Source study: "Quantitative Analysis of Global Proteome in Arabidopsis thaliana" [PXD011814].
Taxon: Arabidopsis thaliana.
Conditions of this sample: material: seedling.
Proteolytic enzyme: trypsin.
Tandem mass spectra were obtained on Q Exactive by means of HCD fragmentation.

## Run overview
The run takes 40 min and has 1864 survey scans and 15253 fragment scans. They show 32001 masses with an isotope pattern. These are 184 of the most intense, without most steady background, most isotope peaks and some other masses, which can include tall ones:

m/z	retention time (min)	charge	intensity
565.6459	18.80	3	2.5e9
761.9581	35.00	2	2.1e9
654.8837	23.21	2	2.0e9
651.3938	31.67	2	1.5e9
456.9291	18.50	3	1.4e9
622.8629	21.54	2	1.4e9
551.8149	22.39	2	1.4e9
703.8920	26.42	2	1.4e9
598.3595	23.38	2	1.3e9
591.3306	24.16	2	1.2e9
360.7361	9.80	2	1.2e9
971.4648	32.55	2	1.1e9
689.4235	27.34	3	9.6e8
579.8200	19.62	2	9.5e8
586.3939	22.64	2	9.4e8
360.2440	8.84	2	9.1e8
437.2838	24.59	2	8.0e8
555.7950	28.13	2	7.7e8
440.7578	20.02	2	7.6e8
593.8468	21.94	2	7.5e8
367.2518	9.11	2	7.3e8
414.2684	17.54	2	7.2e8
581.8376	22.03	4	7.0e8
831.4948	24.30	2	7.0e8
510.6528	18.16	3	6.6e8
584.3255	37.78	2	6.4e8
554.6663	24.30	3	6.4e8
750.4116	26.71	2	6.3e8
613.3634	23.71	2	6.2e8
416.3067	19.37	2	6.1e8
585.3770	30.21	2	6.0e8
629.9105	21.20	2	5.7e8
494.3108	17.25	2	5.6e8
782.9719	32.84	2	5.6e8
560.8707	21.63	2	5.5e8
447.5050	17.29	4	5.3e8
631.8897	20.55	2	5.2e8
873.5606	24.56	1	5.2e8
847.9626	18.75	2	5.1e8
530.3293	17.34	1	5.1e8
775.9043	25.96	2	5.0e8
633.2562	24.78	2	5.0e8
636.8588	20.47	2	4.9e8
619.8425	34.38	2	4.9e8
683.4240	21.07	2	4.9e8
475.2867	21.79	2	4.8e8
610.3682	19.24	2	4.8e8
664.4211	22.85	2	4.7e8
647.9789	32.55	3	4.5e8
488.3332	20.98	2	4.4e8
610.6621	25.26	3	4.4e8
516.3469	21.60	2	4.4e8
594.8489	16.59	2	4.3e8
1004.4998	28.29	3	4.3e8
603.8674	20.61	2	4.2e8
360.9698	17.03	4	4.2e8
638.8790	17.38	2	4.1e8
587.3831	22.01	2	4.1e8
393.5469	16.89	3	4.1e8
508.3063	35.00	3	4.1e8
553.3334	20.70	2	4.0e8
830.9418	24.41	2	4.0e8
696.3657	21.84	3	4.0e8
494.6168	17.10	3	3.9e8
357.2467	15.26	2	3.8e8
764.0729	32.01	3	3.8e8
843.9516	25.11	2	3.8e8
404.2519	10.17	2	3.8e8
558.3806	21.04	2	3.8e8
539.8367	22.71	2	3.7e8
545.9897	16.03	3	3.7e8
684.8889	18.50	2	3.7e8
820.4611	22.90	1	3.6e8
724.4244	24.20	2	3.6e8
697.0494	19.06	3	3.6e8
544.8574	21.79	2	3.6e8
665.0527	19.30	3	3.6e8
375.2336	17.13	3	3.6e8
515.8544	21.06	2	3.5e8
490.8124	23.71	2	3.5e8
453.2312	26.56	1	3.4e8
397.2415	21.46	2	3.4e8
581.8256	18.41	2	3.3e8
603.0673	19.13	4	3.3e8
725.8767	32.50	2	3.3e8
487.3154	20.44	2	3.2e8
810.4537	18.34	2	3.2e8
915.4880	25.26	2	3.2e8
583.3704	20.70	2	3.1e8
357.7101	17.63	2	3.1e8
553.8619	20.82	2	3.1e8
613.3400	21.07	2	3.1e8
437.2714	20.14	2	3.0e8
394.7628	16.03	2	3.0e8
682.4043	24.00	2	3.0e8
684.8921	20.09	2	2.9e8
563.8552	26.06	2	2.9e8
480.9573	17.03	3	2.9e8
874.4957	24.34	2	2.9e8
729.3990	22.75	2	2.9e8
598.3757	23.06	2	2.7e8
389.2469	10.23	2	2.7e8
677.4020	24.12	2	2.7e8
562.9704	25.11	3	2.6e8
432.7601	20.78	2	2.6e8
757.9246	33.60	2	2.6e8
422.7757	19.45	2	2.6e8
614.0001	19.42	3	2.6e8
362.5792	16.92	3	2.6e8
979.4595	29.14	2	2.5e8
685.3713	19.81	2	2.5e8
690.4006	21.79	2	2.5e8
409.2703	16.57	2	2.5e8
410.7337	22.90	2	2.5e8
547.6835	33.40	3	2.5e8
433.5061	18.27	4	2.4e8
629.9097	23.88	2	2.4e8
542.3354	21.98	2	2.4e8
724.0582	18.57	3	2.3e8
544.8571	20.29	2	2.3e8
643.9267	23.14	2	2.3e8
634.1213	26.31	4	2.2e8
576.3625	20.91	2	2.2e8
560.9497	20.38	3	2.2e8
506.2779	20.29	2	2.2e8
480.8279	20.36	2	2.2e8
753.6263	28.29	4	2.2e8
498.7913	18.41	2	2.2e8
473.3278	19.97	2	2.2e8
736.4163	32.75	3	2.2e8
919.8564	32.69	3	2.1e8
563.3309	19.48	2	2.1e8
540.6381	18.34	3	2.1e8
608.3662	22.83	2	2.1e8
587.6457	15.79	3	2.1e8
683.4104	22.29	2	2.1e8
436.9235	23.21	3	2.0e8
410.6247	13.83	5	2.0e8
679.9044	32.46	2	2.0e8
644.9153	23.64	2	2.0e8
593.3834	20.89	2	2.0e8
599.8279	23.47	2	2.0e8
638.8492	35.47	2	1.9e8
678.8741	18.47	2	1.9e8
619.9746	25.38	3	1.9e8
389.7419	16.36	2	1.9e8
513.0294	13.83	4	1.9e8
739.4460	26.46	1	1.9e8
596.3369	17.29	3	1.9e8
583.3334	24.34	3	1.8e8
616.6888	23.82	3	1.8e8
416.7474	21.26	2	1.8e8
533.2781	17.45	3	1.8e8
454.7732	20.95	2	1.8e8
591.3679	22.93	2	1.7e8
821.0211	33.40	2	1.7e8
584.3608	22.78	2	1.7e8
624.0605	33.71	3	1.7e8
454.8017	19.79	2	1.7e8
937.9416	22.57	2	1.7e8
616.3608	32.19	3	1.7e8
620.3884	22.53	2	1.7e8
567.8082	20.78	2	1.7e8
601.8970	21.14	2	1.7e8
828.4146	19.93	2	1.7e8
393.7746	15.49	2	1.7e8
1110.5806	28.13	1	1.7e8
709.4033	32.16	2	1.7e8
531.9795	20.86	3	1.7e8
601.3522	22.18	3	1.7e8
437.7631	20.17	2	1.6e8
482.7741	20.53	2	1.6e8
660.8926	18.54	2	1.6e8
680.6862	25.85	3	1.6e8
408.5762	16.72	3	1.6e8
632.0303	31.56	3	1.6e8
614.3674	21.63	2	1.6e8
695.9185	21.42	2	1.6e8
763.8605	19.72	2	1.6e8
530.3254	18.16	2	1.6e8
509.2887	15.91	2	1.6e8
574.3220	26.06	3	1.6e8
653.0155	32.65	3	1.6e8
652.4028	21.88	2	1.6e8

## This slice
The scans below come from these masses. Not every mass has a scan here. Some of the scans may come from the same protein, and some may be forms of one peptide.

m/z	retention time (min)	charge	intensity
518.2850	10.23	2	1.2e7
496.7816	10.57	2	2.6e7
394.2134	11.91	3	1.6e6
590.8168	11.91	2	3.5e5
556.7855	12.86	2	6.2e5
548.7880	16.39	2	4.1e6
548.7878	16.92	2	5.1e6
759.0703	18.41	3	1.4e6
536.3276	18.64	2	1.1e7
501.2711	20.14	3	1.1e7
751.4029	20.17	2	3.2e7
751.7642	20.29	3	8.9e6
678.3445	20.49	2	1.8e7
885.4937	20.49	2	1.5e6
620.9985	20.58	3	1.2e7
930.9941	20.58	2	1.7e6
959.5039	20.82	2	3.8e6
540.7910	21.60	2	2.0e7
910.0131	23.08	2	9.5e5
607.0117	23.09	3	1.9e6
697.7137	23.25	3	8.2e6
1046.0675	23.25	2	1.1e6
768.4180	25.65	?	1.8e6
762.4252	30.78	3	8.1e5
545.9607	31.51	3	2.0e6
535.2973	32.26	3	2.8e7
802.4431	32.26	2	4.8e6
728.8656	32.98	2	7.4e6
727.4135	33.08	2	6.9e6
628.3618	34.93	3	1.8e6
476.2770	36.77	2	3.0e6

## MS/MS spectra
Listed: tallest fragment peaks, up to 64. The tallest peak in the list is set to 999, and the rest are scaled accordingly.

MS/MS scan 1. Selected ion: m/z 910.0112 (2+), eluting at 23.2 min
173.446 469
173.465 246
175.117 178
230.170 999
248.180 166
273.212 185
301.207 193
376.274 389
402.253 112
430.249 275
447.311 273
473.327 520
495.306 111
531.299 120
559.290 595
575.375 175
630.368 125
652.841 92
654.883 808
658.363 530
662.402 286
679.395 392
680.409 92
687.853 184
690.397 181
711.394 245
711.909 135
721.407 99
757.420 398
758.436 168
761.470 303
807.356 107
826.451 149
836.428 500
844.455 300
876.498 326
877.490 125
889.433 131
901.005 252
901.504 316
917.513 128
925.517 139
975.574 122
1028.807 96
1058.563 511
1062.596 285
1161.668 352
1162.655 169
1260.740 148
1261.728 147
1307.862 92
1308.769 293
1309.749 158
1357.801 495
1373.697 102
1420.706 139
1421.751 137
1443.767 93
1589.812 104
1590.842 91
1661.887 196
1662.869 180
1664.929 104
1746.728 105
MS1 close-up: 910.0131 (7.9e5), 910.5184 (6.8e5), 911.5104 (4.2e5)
Assignments: whole tag = 230.170 | a1 = 273.212 | b1 = 301.207 | y1 = 376.274 | a2 = 402.253 | b2 = 430.249 | y2 = 447.311 | a3 = 531.299 | b3 = 559.290 | y3 = 575.375 | a4 = 630.368 | b4 = 658.363 | y4 = 662.402 | b5 = 757.420 | y5 = 761.470 | b6-H2O = 826.451 | b6 = 844.455 | y6 = 876.498 | precursor-H2O²⁺ = 901.005 | precursor-NH3²⁺ = 901.504 | b7-H2O = 925.517 | y7 = 975.574 | b8 = 1058.563 | y8 = 1062.596 | y9 = 1161.668 | y10 = 1260.740 | b12 = 1443.767
Sequence: [TMT6plex]-AEEVVSVDVSQAK[TMT6plex]
Confidence in the match: 99%
Next best: none in contention

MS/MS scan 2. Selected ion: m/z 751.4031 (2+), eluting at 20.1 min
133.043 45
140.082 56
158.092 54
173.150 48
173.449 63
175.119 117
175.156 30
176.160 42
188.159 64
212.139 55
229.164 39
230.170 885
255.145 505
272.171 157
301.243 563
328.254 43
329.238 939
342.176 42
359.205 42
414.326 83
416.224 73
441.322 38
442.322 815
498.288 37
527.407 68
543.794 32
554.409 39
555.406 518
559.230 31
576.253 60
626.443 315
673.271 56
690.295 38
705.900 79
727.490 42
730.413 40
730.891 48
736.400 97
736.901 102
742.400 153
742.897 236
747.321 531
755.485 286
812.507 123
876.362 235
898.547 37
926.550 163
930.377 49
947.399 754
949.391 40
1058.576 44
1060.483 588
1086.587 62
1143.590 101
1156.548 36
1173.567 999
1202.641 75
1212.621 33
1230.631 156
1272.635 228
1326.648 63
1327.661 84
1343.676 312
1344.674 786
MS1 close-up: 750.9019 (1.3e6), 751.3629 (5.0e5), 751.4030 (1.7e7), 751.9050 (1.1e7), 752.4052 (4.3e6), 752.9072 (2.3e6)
Assignments: immonium C(cam) = 133.043 | y1-NH3 = 158.092 | y1 = 175.119 | whole tag = 230.170 | y2-NH3 = 255.145 | y2 = 272.171 | a1 = 301.243 | b1 = 329.238 | y3-NH3 = 342.176 | y3 = 359.205 | a2 = 414.326 | y4 = 416.224 | b2 = 442.322 | a3 = 527.407 | b3 = 555.406 | y5-NH3 = 559.230 | y5 = 576.253 | b4 = 626.443 | y6-NH3 = 673.271 | y6 = 690.295 | a5 = 727.490 | precursor-H2O²⁺ = 742.400 | precursor-H2O²⁺ M+1 = 742.897 | y7 = 747.321 | b5 = 755.485 | b6 = 812.507 | y8 = 876.362 | b7 = 926.550 | y9-NH3 = 930.377 | y9 = 947.399 | y10 = 1060.483 | b8 = 1086.587 | y11-NH3 = 1156.548 | y11 = 1173.567 | a10 = 1202.641 | b10-H2O = 1212.621 | b10 = 1230.631
Sequence: [TMT6plex]-VLIAEGNC[Carbamidomethyl]GSPR
Confidence in the match: 99%
Next best: none in contention

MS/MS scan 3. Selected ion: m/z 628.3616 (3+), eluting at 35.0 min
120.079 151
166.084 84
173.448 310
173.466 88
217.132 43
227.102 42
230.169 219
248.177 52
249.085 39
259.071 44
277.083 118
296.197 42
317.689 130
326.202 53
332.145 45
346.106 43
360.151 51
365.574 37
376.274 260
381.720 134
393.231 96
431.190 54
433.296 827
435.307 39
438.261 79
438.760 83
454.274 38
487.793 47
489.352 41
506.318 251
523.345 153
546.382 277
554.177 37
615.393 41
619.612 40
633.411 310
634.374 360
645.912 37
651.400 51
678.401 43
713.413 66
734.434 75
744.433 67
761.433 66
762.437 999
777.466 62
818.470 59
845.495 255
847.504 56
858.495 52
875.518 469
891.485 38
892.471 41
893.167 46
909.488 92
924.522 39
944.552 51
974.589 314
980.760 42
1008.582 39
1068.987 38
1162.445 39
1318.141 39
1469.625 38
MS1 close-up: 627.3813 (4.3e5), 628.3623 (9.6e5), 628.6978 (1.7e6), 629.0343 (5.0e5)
Assignments: whole tag = 230.169 | int. M[Oxidation]E = 277.083 | y1 = 376.274 | b1 = 393.231 | y2 = 433.296 | b2 = 506.318 | y3 = 546.382 | y4-H2O = 615.393 | y4 = 633.411 | b3 = 634.374 | a4 = 734.434 | b4 = 762.437 | y6-CH4SO = 845.495 | b5-NH3 = 858.495 | b5 = 875.518 | y6-H2O = 891.485 | y6-NH3 = 892.471 | y6 = 909.488 | y7-CH4SO = 944.552 | b6 = 974.589
Sequence: [TMT6plex]-YLQQLVM[Oxidation]ESLGK[TMT6plex]
Confidence in the match: 99%
Next best: none in contention

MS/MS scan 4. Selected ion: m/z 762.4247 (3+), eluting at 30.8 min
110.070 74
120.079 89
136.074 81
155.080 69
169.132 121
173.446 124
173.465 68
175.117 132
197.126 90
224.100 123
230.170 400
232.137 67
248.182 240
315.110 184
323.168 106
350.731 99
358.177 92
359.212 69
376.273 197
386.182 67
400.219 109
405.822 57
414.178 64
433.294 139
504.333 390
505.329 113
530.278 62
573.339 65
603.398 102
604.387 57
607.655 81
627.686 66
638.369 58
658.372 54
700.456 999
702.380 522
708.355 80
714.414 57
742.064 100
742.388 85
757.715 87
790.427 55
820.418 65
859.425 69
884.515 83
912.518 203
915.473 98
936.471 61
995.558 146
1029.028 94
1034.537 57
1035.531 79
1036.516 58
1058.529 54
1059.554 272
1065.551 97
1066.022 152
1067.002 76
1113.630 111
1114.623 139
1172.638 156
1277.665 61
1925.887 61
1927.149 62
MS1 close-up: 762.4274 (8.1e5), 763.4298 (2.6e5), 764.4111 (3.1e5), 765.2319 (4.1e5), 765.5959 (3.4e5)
Assignments: int. PG = 155.080 | int. VP-CO = 169.132 | int. VP = 197.126 | whole tag = 230.170 | int. PGC[Carbamidomethyl] = 315.110 | y5²⁺ = 350.731 | int. PLM[Oxidation] = 358.177 | b1 = 359.212 | y1 = 376.273 | int. PGC[Carbamidomethyl]V = 414.178 | y2 = 433.294 | y3 = 504.333 | b3 = 573.339 | y4 = 603.398 | y5 = 700.456 | b4 = 702.380 | b6 = 912.518 | b7-CH4SO = 995.558 | b7 = 1059.554 | y9 = 1113.630 | b8 = 1172.638
Sequence: [TMT6plex]-ELTEPLM[Oxidation]LPGC[Carbamidomethyl]VPVAGK[TMT6plex]
Confidence in the match: 99%
Next best: none in contention

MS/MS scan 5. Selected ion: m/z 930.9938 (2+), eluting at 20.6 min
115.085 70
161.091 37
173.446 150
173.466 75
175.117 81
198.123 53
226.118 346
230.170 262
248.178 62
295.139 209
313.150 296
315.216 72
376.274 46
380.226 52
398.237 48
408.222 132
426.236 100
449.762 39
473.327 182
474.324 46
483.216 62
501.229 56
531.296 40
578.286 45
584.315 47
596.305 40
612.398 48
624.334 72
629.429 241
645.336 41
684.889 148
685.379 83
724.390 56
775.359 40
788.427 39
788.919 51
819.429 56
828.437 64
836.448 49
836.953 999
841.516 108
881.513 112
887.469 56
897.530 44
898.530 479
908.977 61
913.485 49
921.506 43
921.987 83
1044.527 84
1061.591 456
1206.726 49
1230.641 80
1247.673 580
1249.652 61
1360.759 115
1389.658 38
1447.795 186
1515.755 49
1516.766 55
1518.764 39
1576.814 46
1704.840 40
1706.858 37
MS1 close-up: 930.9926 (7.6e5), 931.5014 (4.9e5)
Assignments: a2 = 161.091 | int. PQ-CO = 198.123 | int. PQ = 226.118 | whole tag = 230.170 | int. PQS-H2O = 295.139 | int. PQS = 313.150 | y1 = 376.274 | int. PQSI = 426.236 | y2 = 473.327 | b5-H2O = 483.216 | b5 = 501.229 | y7²⁺ = 531.296 | b6-H2O = 596.305 | y3-NH3 = 612.398 | y8²⁺ = 624.334 | y3 = 629.429 | y10²⁺ = 724.390 | y11²⁺ = 788.427 | y12-NH3²⁺ = 828.437 | y12²⁺ = 836.953 | y5 = 841.516 | y6-NH3 = 881.513 | y13²⁺ = 887.469 | y6 = 898.530 | precursor-H2O²⁺ = 921.987 | y7 = 1061.591 | y8-NH3 = 1230.641 | y8 = 1247.673 | y9 = 1360.759 | y10 = 1447.795
Sequence: STPQSIWYGPDRPK[TMT6plex]
Confidence in the match: 99%
Next best: none in contention

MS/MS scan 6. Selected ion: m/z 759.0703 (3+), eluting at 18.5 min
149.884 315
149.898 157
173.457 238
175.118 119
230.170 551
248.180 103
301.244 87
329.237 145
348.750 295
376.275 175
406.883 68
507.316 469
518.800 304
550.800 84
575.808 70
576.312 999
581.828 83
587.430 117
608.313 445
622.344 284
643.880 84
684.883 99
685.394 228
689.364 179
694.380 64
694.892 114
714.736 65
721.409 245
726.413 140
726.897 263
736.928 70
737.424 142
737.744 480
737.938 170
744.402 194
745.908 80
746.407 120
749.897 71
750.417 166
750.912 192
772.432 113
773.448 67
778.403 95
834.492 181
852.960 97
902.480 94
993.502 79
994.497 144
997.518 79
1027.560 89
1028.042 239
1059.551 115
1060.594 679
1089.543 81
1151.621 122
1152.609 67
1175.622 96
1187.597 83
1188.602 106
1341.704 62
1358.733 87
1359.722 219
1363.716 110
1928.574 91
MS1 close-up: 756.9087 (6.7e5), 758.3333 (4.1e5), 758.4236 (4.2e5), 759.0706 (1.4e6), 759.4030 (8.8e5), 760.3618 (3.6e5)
Assignments: whole tag = 230.170 | y1 = 376.275 | y2 = 507.316 | b5²⁺ = 550.800 | b1 = 587.430 | b6²⁺ = 608.313 | y3 = 622.344 | y4 = 721.409 | precursor-CH4SO³⁺ = 737.744 | y5 = 834.492 | y7 = 1060.594 | b6-CH4SO = 1151.621 | y8 = 1175.622
Sequence: [TMT6plex]-K[TMT6plex]HM[Oxidation]NDDPELVDMK[TMT6plex]
Confidence in the match: 99%
Next best: none in contention

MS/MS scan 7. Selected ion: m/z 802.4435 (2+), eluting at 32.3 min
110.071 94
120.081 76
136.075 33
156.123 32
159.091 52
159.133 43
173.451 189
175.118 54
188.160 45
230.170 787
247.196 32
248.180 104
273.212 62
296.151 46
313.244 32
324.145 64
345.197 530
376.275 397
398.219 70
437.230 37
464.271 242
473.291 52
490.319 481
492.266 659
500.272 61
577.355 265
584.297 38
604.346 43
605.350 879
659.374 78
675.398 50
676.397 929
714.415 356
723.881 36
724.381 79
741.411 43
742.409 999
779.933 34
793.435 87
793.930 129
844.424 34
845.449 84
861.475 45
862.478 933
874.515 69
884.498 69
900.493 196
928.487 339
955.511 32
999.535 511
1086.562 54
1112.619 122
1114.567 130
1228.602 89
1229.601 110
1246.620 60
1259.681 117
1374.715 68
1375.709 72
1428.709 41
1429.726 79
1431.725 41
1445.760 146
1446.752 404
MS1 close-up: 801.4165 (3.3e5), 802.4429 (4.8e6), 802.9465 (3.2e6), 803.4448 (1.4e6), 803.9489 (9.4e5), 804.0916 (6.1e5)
Assignments: immonium H = 110.071 | immonium F = 120.081 | immonium W = 159.091 | whole tag = 230.170 | int. HW-CO = 296.151 | int. HW = 324.145 | b1 = 345.197 | y1 = 376.275 | int. FLH = 398.219 | int. LHW = 437.230 | a2 = 464.271 | y2-NH3 = 473.291 | y2 = 490.319 | b2 = 492.266 | y5²⁺ = 500.272 | a3 = 577.355 | int. FLHW = 584.297 | b3 = 605.350 | y3-NH3 = 659.374 | y3 = 676.397 | a4 = 714.415 | b4 = 742.409 | precursor-H2O²⁺ = 793.435 | precursor-NH3²⁺ = 793.930 | y4-NH3 = 845.449 | y4 = 862.478 | a5 = 900.493 | b5 = 928.487 | y5 = 999.535 | y6 = 1112.619 | b6 = 1114.567 | b7 = 1228.602 | b7 M+1 = 1229.601 | y7 = 1259.681
Sequence: [TMT6plex]-DFLHWWNK[TMT6plex]
Confidence in the match: 99%
Next best: none in contention

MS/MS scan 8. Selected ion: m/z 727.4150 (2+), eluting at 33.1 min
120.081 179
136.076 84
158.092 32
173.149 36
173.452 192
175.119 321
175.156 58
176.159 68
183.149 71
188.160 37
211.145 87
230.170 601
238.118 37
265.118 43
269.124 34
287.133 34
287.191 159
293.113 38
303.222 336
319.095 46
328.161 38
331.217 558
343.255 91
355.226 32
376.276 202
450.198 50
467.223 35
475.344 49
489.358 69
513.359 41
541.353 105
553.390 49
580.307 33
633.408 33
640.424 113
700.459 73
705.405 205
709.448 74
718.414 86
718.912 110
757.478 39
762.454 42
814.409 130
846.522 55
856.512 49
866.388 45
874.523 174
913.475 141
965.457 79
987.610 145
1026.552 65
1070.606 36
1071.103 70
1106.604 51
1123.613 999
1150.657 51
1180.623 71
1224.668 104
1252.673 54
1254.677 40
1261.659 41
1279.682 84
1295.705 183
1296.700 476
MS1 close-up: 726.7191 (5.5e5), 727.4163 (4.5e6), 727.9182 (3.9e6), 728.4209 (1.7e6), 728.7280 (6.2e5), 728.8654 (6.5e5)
Assignments: immonium F = 120.081 | immonium Y = 136.076 | y1-NH3 = 158.092 | y1 = 175.119 | int. PL-CO = 183.149 | int. PL = 211.145 | whole tag = 230.170 | int. YE-CO = 265.118 | y2-NH3 = 287.133 | int. YE = 293.113 | a1 = 303.222 | b1 = 331.217 | y3-NH3 = 450.198 | y3 = 467.223 | a3 = 513.359 | b3 = 541.353 | y4 = 580.307 | b4 = 640.424 | b5-H2O = 709.448 | precursor-H2O²⁺ = 718.414 | precursor-H2O²⁺ M+1 = 718.912 | y6 = 814.409 | a6 = 846.522 | b6-H2O = 856.512 | b6 = 874.523 | y7 = 913.475 | b7 = 987.610 | y8 = 1026.552 | y9 = 1123.613
Sequence: [TMT6plex]-TPLVSFLYER
Confidence in the match: 99%
Next best: none in contention

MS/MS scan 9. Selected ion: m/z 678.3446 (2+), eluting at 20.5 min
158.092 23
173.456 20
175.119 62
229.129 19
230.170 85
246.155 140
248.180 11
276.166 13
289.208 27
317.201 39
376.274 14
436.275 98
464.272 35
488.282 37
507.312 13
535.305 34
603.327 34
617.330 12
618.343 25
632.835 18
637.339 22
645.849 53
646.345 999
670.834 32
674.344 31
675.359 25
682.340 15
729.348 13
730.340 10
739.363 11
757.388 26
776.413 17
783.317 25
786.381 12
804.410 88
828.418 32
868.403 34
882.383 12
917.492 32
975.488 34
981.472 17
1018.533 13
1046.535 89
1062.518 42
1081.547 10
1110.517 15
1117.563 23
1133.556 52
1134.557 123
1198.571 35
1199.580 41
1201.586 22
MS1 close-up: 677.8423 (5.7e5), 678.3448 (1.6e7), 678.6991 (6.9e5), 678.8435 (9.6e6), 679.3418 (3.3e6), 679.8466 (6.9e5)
Assignments: y1-NH3 = 158.092 | y1 = 175.119 | y2-NH3 = 229.129 | whole tag = 230.170 | y2 = 246.155 | a1 = 289.208 | b1 = 317.201 | a2 = 436.275 | b2 = 464.272 | y4 = 488.282 | a3 = 507.312 | b3 = 535.305 | y5 = 617.330 | b4-CH4SO = 618.343 | precursor-CH4SO²⁺ = 646.345 | y6 = 674.344 | b4 = 682.340 | b5 = 739.363 | b6-CH4SO = 804.410 | y8-CH4SO = 828.418 | b6 = 868.403 | b7-CH4SO = 917.492 | y9-CH4SO = 975.488 | b8-CH4SO = 1046.535 | b9-CH4SO = 1117.563
Sequence: [TMT6plex]-SFAM[Oxidation]GELEAR
Confidence in the match: 99%
Next best: none in contention

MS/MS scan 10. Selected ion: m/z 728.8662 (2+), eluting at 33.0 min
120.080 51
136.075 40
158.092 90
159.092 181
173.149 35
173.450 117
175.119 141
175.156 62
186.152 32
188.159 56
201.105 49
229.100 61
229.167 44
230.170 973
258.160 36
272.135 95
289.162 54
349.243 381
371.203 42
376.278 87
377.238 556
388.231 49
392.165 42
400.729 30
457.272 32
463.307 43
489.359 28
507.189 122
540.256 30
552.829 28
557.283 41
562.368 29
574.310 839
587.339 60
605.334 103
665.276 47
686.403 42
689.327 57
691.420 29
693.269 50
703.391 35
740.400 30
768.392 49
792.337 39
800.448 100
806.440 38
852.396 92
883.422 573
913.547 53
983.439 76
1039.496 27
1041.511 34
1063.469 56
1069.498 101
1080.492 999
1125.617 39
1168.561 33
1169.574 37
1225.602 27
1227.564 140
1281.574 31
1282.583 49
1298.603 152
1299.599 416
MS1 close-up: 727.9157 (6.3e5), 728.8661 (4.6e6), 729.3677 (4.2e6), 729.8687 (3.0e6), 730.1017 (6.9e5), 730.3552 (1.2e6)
Assignments: immonium F = 120.080 | immonium Y = 136.075 | y1-NH3 = 158.092 | immonium W = 159.092 | y1 = 175.119 | int. PM-CO = 201.105 | int. PM = 229.100 | whole tag = 230.170 | y3-NH3 = 272.135 | y3 = 289.162 | a1 = 349.243 | y4-NH3 = 371.203 | b1 = 377.238 | y4 = 388.231 | int. PMY = 392.165 | int. PMYD = 507.189 | y5-NH3 = 557.283 | y5 = 574.310 | b3 = 605.334 | y6 = 689.327 | int. PMYDW = 693.269 | a4 = 740.400 | b4 = 768.392 | int. PMYDWV = 792.337 | y7 = 852.396 | b5 = 883.422 | y8 = 983.439 | a6 = 1041.511 | y9-NH3 = 1063.469 | b6 = 1069.498 | y9 = 1080.492 | b7 = 1168.561 | b7 M+1 = 1169.574 | b8 = 1225.602
Sequence: [TMT6plex]-FPMYDWVGGR
Confidence in the match: 99%
Next best: none in contention

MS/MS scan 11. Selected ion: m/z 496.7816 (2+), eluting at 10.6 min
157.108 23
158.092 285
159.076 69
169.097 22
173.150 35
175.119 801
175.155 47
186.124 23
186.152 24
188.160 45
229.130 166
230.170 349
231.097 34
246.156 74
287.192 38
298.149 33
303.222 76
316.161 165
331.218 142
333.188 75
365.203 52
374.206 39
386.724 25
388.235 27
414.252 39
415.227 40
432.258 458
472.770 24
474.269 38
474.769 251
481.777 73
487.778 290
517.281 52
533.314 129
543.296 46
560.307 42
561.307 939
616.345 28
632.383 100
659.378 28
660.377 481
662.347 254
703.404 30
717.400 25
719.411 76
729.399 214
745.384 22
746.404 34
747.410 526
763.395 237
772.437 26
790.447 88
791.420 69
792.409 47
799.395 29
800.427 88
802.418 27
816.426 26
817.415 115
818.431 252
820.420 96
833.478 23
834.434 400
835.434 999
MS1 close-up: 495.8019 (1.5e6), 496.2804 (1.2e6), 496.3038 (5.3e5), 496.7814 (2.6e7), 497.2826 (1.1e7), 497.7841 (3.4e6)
Assignments: y1-H2O = 157.108 | y1-NH3 = 158.092 | int. SA = 159.076 | y1 = 175.119 | y2-NH3 = 229.130 | whole tag = 230.170 | int. TE = 231.097 | y2 = 246.156 | a1 = 303.222 | y3-NH3 = 316.161 | b1 = 331.218 | y3 = 333.188 | b2-H2O = 414.252 | y4-NH3 = 415.227 | precursor-H2O²⁺ = 487.778 | a3 = 533.314 | b3-H2O = 543.296 | b3 = 561.307 | a4 = 632.383 | b4 = 660.377 | y6 = 662.347 | a5 = 719.411 | b5-H2O = 729.399 | b5 = 747.410 | b6-H2O = 800.427
Sequence: [TMT6plex]-TTEVSAR
Confidence in the match: 95%
Next best: none in contention

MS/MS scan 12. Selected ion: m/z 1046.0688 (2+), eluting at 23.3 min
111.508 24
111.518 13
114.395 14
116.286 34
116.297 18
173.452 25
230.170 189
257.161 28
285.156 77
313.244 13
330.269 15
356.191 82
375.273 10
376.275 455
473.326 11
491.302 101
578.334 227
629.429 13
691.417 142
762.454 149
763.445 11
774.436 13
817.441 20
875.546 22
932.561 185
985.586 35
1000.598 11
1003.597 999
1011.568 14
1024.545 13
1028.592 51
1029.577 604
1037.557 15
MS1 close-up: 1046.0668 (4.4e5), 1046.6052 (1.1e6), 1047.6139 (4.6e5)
Assignments: whole tag = 230.170 | y1 = 376.275 | y2 = 491.302 | y3 = 578.334 | y4 = 691.417
Sequence: [TMT6plex]-QRGFEIYEFISDK[TMT6plex] isolated at M+1
Confidence in the match: 40%
Next best: none in contention

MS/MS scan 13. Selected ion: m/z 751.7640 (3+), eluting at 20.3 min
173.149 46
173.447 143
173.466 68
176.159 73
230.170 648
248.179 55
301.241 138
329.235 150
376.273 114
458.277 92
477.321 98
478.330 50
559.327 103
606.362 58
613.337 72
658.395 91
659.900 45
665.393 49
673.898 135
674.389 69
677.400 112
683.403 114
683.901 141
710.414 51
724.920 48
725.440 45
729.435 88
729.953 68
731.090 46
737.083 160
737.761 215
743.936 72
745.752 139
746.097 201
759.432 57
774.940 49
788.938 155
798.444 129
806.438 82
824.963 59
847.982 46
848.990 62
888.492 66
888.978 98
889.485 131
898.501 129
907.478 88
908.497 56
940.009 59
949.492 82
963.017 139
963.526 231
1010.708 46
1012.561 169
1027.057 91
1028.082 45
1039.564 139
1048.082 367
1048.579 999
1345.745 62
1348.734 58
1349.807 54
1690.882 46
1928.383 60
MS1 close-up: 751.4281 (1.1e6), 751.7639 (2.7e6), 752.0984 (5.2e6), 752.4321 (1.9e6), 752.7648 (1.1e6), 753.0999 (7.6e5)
Assignments: whole tag = 230.170 | a1 = 301.241 | b1 = 329.235 | y1 = 376.273 | b2 = 458.277 | y2 = 477.321 | b3 = 559.327 | y3 = 606.362 | b4 = 658.395 | b8-NH3²⁺ = 665.393 | b8²⁺ = 673.898 | y8-H2O²⁺ = 674.389 | y4 = 677.400 | y8²⁺ = 683.403 | y8²⁺ M+1 = 683.901 | precursor-H2O³⁺ = 745.752 | precursor-NH3³⁺ = 746.097 | b5 = 759.432 | b10²⁺ = 788.938 | y10²⁺ = 798.444 | y5 = 806.438 | y11²⁺ = 847.982 | b6 = 888.492 | b12²⁺ = 888.978 | y6-H2O = 889.485 | y12²⁺ = 898.501 | y6 = 907.478 | y13²⁺ = 963.017 | y13²⁺ M+1 = 963.526
Sequence: [TMT6plex]-VETVTETK[TMT6plex]TEAETK[TMT6plex]
Confidence in the match: 99%
Next best: none in contention

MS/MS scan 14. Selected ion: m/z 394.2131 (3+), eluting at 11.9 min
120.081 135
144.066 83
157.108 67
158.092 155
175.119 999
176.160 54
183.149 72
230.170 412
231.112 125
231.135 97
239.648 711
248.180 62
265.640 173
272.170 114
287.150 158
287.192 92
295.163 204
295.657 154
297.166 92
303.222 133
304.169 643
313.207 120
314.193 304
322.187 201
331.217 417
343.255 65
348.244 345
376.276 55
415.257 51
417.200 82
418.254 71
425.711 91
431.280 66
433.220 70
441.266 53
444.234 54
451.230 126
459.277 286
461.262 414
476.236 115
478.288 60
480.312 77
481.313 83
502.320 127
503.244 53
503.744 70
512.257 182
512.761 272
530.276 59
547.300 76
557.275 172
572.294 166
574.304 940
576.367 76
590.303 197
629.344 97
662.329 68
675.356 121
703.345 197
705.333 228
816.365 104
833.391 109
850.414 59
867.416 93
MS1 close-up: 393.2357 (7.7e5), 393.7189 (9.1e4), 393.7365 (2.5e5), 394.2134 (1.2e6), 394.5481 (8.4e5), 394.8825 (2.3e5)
Assignments: immonium F = 120.081 | y1-H2O = 157.108 | y1-NH3 = 158.092 | y1 = 175.119 | whole tag = 230.170 | y3-NH3²⁺ = 231.135 | y3²⁺ = 239.648 | y4-H2O²⁺ = 295.163 | y4-NH3²⁺ = 295.657 | a1 = 303.222 | y4²⁺ = 304.169 | y2-H2O = 313.207 | y2-NH3 = 314.193 | b1 = 331.217 | y6-NH3²⁺ = 417.200 | y6²⁺ = 425.711 | a2 = 431.280 | int. EFR = 433.220 | b2-H2O = 441.266 | b2 = 459.277 | y3-NH3 = 461.262 | y3 = 478.288 | b3-NH3 = 557.275 | b3 = 574.304 | y4-NH3 = 590.303 | b4 = 703.345 | y5-NH3 = 705.333 | b5-NH3 = 833.391 | b5 = 850.414
Sequence: [TMT6plex]-TQDEFRR
Confidence in the match: 99%
Next best: none in contention

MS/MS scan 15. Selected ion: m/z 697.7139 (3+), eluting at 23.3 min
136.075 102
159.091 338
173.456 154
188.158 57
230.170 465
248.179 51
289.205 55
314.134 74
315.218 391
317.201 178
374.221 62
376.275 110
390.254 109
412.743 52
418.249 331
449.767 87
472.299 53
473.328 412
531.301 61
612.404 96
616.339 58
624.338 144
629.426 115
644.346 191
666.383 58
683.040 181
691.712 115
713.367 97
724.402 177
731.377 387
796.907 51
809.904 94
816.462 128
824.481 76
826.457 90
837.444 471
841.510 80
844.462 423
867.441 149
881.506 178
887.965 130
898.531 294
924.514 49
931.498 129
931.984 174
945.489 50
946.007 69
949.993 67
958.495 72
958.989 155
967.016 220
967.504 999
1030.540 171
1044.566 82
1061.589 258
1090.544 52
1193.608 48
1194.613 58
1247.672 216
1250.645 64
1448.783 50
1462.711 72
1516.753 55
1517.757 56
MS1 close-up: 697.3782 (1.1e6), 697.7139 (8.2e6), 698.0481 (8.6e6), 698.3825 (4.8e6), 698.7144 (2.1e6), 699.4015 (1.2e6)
Compared with scan 5, this peptide measures about 230.15 Da heavier. The peaks in common include scan 5's y3, y5, y6, y7, y7²⁺, y8, y8²⁺ and y10²⁺. Shifted by that mass: scan 5's b5 to 731.377.
Assignments: immonium Y = 136.075 | immonium W = 159.091 | whole tag = 230.170 | a1 = 289.205 | int. PQ[Deamidated]S = 314.134 | y3²⁺ = 315.218 | b1 = 317.201 | y1 = 376.275 | a2 = 390.254 | y5-NH3²⁺ = 412.743 | b2 = 418.249 | y6²⁺ = 449.767 | y2 = 473.328 | y7²⁺ = 531.301 | y3-NH3 = 612.404 | y8²⁺ = 624.338 | y3 = 629.426 | b4 = 644.346 | precursor-H2O³⁺ = 691.712 | b5-H2O = 713.367 | y10²⁺ = 724.402 | b5 = 731.377 | b12²⁺ = 809.904 | a6 = 816.462 | y5-NH3 = 824.481 | b6-H2O = 826.457 | y12²⁺ = 837.444 | y5 = 841.510 | b6 = 844.462 | y6-NH3 = 881.506 | y13²⁺ = 887.965 | y6 = 898.531 | b7 = 1030.540 | y7-NH3 = 1044.566 | y7 = 1061.589 | b8 = 1193.608 | b8 M+1 = 1194.613 | y8 = 1247.672 | b11 = 1462.711
Sequence: [TMT6plex]-STPQ[Deamidated]SIWYGPDRPK[TMT6plex]
Confidence in the match: 98%
Next best: none in contention

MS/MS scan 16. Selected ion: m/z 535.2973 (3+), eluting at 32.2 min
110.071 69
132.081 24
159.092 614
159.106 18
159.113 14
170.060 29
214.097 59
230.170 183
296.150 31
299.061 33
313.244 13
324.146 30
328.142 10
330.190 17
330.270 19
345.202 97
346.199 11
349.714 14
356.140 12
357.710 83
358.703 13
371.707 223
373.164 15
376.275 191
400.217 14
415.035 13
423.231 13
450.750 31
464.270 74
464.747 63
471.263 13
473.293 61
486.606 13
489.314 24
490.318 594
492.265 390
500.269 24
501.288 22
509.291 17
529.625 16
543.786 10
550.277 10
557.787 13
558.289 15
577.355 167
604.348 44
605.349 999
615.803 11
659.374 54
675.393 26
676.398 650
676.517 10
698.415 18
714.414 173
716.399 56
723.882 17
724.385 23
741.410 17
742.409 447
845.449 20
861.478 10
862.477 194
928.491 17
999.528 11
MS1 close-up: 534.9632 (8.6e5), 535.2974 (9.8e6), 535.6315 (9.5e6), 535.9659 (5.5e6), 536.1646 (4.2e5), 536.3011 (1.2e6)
The same neutral mass as scan 7, in a different charge state and at about the same time. Shared peaks include scan 7's b4, b5, y1, y2, y3, y4, y5 and y5²⁺.
Assignments: immonium H = 110.071 | immonium W = 159.092 | whole tag = 230.170 | int. HW-CO = 296.150 | int. HW = 324.146 | y3-NH3²⁺ = 330.190 | b4²⁺ = 371.707 | int. WW = 373.164 | y1 = 376.275 | y4-NH3²⁺ = 423.231 | a2 = 464.270 | b5²⁺ = 464.747 | y2-NH3 = 473.293 | y2 = 490.318 | b2 = 492.265 | y5²⁺ = 500.269 | precursor-NH3³⁺ = 529.625 | b6²⁺ = 557.787 | b6²⁺ M+1 = 558.289 | a3 = 577.355 | b3 = 605.349 | y3-NH3 = 659.374 | y3 = 676.398 | a4 = 714.414 | b4 = 742.409 | y4-NH3 = 845.449 | y4 = 862.477 | b5 = 928.491 | y5 = 999.528
Sequence: [TMT6plex]-DFLHWWNK[TMT6plex]
Confidence in the match: 99%
Next best: none in contention

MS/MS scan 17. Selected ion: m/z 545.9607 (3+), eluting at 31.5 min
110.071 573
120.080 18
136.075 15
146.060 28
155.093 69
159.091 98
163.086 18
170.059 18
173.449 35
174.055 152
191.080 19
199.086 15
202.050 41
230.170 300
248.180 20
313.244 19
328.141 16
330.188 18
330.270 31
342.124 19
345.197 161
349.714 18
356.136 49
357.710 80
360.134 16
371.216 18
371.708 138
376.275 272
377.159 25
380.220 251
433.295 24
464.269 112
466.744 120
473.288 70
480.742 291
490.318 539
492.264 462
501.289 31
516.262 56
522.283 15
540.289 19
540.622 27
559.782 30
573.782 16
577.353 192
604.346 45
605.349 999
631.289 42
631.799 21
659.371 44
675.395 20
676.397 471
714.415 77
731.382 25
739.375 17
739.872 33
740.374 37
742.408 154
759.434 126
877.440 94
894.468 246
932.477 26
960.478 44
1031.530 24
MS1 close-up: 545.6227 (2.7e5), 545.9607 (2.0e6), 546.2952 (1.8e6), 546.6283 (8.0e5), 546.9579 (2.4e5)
Relative to scan 7, the neutral mass is about 31.99 Da heavier. Recurring here: scan 7's b1, b2, b3, b4, y1, y2 and y3. Moved by the same mass, divided by the ion's charge: scan 7's b5 to 960.478, y4 to 894.468, y5 to 1031.530, y5²⁺ to 516.262.
Assignments: immonium H = 110.071 | immonium F = 120.080 | immonium W = 159.091 | whole tag = 230.170 | int. HW[Dioxidation]-CO = 328.141 | y3-NH3²⁺ = 330.188 | b1 = 345.197 | int. HW[Dioxidation] = 356.136 | b4²⁺ = 371.708 | y1 = 376.275 | a2 = 464.269 | y2-NH3 = 473.288 | b5²⁺ = 480.742 | y2 = 490.318 | b2 = 492.264 | y5²⁺ = 516.262 | precursor-NH3³⁺ = 540.289 | precursor-NH3³⁺ M+1 = 540.622 | b6²⁺ = 573.782 | a3 = 577.353 | b3 = 605.349 | y3-NH3 = 659.371 | y3 = 676.397 | a4 = 714.415 | b4 = 742.408 | y4-NH3 = 877.440 | y4 = 894.468 | a5 = 932.477 | b5 = 960.478 | y5 = 1031.530
Sequence: [TMT6plex]-DFLHW[Dioxidation]WNK[TMT6plex]
Confidence in the match: 90%
Next best: none in contention

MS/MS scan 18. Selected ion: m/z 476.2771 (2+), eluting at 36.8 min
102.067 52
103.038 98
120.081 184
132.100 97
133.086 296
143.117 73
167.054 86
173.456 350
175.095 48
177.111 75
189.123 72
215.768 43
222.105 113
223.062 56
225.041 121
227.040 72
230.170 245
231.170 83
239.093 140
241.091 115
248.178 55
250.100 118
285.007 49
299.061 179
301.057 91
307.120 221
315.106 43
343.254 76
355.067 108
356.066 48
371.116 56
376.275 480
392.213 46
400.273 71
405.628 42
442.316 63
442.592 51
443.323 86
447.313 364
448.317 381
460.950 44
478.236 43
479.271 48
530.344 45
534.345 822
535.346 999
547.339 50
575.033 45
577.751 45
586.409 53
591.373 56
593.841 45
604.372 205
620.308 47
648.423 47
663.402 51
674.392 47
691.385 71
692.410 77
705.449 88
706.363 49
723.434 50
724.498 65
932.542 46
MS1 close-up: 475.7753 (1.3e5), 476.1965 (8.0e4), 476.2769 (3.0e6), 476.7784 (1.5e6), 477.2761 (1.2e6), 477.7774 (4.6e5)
Assignments: none made
Sequence: not identified

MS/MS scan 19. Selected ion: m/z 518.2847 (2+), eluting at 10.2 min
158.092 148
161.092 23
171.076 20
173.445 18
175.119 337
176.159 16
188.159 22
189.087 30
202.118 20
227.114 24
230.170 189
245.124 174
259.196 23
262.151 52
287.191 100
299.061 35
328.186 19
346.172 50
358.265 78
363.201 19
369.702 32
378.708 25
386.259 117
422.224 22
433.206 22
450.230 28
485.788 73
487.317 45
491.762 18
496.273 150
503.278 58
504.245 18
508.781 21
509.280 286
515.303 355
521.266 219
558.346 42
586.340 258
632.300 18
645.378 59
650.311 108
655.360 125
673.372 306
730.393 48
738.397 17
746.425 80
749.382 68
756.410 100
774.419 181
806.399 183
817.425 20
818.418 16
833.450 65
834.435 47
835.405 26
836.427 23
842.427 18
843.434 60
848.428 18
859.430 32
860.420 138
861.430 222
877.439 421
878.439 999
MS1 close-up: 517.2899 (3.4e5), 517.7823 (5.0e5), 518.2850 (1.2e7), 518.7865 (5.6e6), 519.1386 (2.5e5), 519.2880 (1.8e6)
Assignments: y1-NH3 = 158.092 | int. ST-CO = 161.092 | int. ST-H2O = 171.076 | y1 = 175.119 | int. ST = 189.087 | whole tag = 230.170 | y2-NH3 = 245.124 | a1 = 259.196 | y2 = 262.151 | b1 = 287.191 | y3-NH3 = 346.172 | a2 = 358.265 | y3 = 363.201 | b2 = 386.259 | y4-NH3 = 433.206 | y4 = 450.230 | y5-NH3 = 504.245 | precursor-H2O²⁺ = 509.280 | b3 = 515.303 | y5 = 521.266 | a4 = 558.346 | b4 = 586.340 | y6-H2O = 632.300 | a5 = 645.378 | y6 = 650.311 | b5-H2O = 655.360 | b5 = 673.372 | a6 = 746.425 | y7 = 749.382 | b6-H2O = 756.410 | b6 = 774.419 | b7-H2O = 843.434
Sequence: [TMT6plex]-GVEASTSR
Confidence in the match: 99%
Next best: none in contention

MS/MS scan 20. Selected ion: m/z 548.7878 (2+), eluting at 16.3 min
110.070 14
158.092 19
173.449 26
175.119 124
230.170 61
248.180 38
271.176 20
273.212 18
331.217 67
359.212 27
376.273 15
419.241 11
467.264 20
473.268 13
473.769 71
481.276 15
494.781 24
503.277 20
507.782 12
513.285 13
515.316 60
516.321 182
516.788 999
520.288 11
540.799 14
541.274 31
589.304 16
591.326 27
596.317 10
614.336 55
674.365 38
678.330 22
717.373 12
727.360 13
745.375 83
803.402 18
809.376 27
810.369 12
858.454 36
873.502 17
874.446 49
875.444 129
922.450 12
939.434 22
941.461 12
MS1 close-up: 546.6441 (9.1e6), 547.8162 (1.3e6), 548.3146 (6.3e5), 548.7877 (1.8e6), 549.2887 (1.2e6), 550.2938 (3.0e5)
Assignments: y1-NH3 = 158.092 | y1 = 175.119 | whole tag = 230.170 | y2-NH3 = 271.176 | a1 = 331.217 | b1 = 359.212 | y3 = 419.241 | b3-CH4SO = 513.285 | precursor-CH4SO²⁺ = 516.788 | y4 = 520.288 | y5 = 591.326 | b4-CH4SO = 614.336 | y6-CH4SO = 674.365 | b4 = 678.330 | b5-CH4SO = 745.375 | b5 = 809.376 | b6-CH4SO = 858.454 | b6 = 922.450
Sequence: [TMT6plex]-EM[Oxidation]ATMLR
Confidence in the match: 90%
Next best: none in contention

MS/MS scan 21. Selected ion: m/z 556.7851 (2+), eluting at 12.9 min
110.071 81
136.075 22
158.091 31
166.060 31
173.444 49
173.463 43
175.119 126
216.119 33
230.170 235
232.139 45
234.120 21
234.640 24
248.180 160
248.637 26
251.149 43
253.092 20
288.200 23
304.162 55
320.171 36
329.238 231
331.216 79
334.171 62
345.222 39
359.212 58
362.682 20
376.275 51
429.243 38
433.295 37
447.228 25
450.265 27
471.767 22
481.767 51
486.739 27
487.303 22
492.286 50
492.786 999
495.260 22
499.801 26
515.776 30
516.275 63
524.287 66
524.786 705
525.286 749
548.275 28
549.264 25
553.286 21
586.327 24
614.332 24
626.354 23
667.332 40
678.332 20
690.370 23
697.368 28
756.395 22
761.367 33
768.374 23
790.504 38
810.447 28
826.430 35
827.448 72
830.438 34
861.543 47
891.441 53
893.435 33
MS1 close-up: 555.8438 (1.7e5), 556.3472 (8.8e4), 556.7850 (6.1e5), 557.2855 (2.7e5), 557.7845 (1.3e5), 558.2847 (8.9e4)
Against scan 20, this peptide measures about 15.99 Da heavier. Shared peaks include scan 20's b1, b4 and y1.
Assignments: y1-NH3 = 158.091 | y1 = 175.119 | whole tag = 230.170 | y2 = 288.200 | y5²⁺ = 304.162 | a1 = 331.216 | b1 = 359.212 | precursor-CH4SO²⁺ = 524.786 | precursor-CH4SO²⁺ M+1 = 525.286 | precursor-NH3²⁺ = 548.275 | b4-CH4SO = 614.332 | b4 = 678.332 | b5-CH4SO = 761.367
Sequence: [TMT6plex]-EM[Oxidation]ATM[Oxidation]LR
Confidence in the match: 90%
Next best: none in contention

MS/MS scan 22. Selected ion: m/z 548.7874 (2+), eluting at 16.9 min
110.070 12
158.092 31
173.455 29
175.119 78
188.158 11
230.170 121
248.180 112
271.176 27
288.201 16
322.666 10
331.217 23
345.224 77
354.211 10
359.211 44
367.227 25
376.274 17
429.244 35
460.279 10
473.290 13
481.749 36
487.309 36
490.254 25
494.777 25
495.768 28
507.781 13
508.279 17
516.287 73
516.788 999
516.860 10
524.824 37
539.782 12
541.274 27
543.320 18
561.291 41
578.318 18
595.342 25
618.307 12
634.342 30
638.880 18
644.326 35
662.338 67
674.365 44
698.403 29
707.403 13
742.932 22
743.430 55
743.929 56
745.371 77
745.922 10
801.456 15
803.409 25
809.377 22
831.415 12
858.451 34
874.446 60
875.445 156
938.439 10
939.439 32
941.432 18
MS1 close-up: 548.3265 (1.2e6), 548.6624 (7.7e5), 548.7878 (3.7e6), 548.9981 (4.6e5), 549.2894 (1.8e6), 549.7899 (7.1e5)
Same precursor as scan 20. A modification may sit on another residue here, which would move the fragments between the two sites. Recurring here: that scan's b1, b5 and y1.
Assignments: y1-NH3 = 158.092 | y1 = 175.119 | whole tag = 230.170 | y2-NH3 = 271.176 | y2 = 288.201 | a1 = 331.217 | b1 = 359.211 | b2 = 490.254 | precursor-CH4SO²⁺ = 516.788 | precursor-H2O²⁺ = 539.782 | b3 = 561.291 | a4 = 634.342 | b4-H2O = 644.326 | b4 = 662.338 | y6-CH4SO = 674.365 | b5-CH4SO = 745.371 | b5 = 809.377
Sequence: [TMT6plex]-EMATM[Oxidation]LR
Confidence in the match: 90%
Next best: none in contention

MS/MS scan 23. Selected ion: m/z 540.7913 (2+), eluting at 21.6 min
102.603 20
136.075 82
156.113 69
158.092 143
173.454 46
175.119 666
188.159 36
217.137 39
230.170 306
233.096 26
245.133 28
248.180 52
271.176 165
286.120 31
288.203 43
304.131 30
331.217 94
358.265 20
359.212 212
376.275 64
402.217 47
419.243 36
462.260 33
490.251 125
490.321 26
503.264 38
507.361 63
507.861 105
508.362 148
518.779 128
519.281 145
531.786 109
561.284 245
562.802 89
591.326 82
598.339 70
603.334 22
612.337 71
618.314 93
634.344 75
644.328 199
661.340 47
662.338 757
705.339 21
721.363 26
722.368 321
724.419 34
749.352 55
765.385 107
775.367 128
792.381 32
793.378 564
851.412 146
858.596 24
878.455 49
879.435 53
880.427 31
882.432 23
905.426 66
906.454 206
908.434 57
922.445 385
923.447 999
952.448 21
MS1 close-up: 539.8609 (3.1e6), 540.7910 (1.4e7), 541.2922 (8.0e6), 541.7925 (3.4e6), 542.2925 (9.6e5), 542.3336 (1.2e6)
Relative to scan 22, the neutral mass is about 15.99 Da lighter. The peaks in common include scan 22's b1, b2, b3, b4, y1 and y2. Moved by the same mass: scan 22's b5 to 793.378.
Assignments: y1-NH3 = 158.092 | y1 = 175.119 | int. ML-CO = 217.137 | whole tag = 230.170 | int. TM = 233.096 | int. ML = 245.133 | y2-NH3 = 271.176 | int. MAT-H2O = 286.120 | y2 = 288.203 | int. MAT = 304.131 | a1 = 331.217 | b1 = 359.212 | y3-NH3 = 402.217 | y3 = 419.243 | a2 = 462.260 | b2 = 490.251 | y4-NH3 = 503.264 | precursor-H2O²⁺ = 531.786 | b3 = 561.284 | y5 = 591.326 | a4 = 634.344 | b4-H2O = 644.328 | b4 = 662.338 | y6-NH3 = 705.339 | y6 = 722.368 | a5 = 765.385 | b5-H2O = 775.367 | b5 = 793.378 | b6 = 906.454
Sequence: [TMT6plex]-EMATMLR
Confidence in the match: 99%
Next best: none in contention

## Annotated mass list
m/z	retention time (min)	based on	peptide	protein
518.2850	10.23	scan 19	[TMT6plex]-GVEASTSR	ATS1
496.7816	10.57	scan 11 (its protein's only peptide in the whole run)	[TMT6plex]-TTEVSAR	MS2 (rests on one peptide)
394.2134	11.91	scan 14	[TMT6plex]-TQDEFRR	STR18
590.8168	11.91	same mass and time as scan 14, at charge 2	[TMT6plex]-TQDEFRR	STR18
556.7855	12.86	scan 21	[TMT6plex]-EM[Oxidation]ATM[Oxidation]LR	ATS1
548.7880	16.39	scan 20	[TMT6plex]-EM[Oxidation]ATMLR	ATS1
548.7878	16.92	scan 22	[TMT6plex]-EMATM[Oxidation]LR	ATS1
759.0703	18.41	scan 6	[TMT6plex]-K[TMT6plex]HM[Oxidation]NDDPELVDMK[TMT6plex]	ATS1
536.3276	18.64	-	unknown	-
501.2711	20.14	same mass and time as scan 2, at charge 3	[TMT6plex]-VLIAEGNC[Carbamidomethyl]GSPR	PGI1
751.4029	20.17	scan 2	[TMT6plex]-VLIAEGNC[Carbamidomethyl]GSPR	PGI1
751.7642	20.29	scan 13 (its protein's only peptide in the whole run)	[TMT6plex]-VETVTETK[TMT6plex]TEAETK[TMT6plex]	CCH (rests on one peptide)
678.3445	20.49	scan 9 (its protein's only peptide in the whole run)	[TMT6plex]-SFAM[Oxidation]GELEAR	CLPT2 (rests on one peptide)
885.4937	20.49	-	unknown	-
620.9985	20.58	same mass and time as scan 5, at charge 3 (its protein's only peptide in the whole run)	STPQSIWYGPDRPK[TMT6plex]	LHCB2.4 (or a close relative) (rests on one peptide)
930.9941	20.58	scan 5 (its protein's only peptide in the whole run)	STPQSIWYGPDRPK[TMT6plex]	LHCB2.4 (or a close relative) (rests on one peptide)
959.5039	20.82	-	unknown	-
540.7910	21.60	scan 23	[TMT6plex]-EMATMLR	ATS1
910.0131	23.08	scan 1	[TMT6plex]-AEEVVSVDVSQAK[TMT6plex]	STR18
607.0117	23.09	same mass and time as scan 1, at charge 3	[TMT6plex]-AEEVVSVDVSQAK[TMT6plex]	STR18
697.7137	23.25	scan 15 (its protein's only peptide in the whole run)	[TMT6plex]-STPQ[Deamidated]SIWYGPDRPK[TMT6plex]	LHCB2.4 (or a close relative) (rests on one peptide)
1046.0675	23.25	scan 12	[TMT6plex]-QRGFEIYEFISDK[TMT6plex] isolated at M+1 (only a guess)	-
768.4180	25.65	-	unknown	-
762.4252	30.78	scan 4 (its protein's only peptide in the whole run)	[TMT6plex]-ELTEPLM[Oxidation]LPGC[Carbamidomethyl]VPVAGK[TMT6plex]	UGT72B1 (rests on one peptide)
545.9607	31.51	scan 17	[TMT6plex]-DFLHW[Dioxidation]WNK[TMT6plex]	At5g11770
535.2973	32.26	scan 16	[TMT6plex]-DFLHWWNK[TMT6plex]	At5g11770
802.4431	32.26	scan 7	[TMT6plex]-DFLHWWNK[TMT6plex]	At5g11770
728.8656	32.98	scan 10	[TMT6plex]-FPMYDWVGGR	PGI1
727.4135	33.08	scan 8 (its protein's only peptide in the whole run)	[TMT6plex]-TPLVSFLYER	At1g78140 (rests on one peptide)
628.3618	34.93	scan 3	[TMT6plex]-YLQQLVM[Oxidation]ESLGK[TMT6plex]	PGI1
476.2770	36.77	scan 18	unknown	-

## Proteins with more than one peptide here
- Scans 1 and 14: 2 peptides of Thiosulfate sulfurtransferase 18 (STR18, Q9FKW8). These scans cover residues 11-23 and 37-43 of its 136 residues.
- Scans 2, 3 and 10: 3 peptides of Glucose-6-phosphate isomerase 1, chloroplastic (PGI1, Q8H103). These scans cover residues 299-308, 385-396 and 586-597 of its 613 residues.
- Scans 6, 19, 20, 21, 22 and 23: 3 peptides of Glycerol-3-phosphate acyltransferase, chloroplastic (ATS1, Q43307). These scans cover residues 283-295, 305-311 and 444-451 of its 459 residues.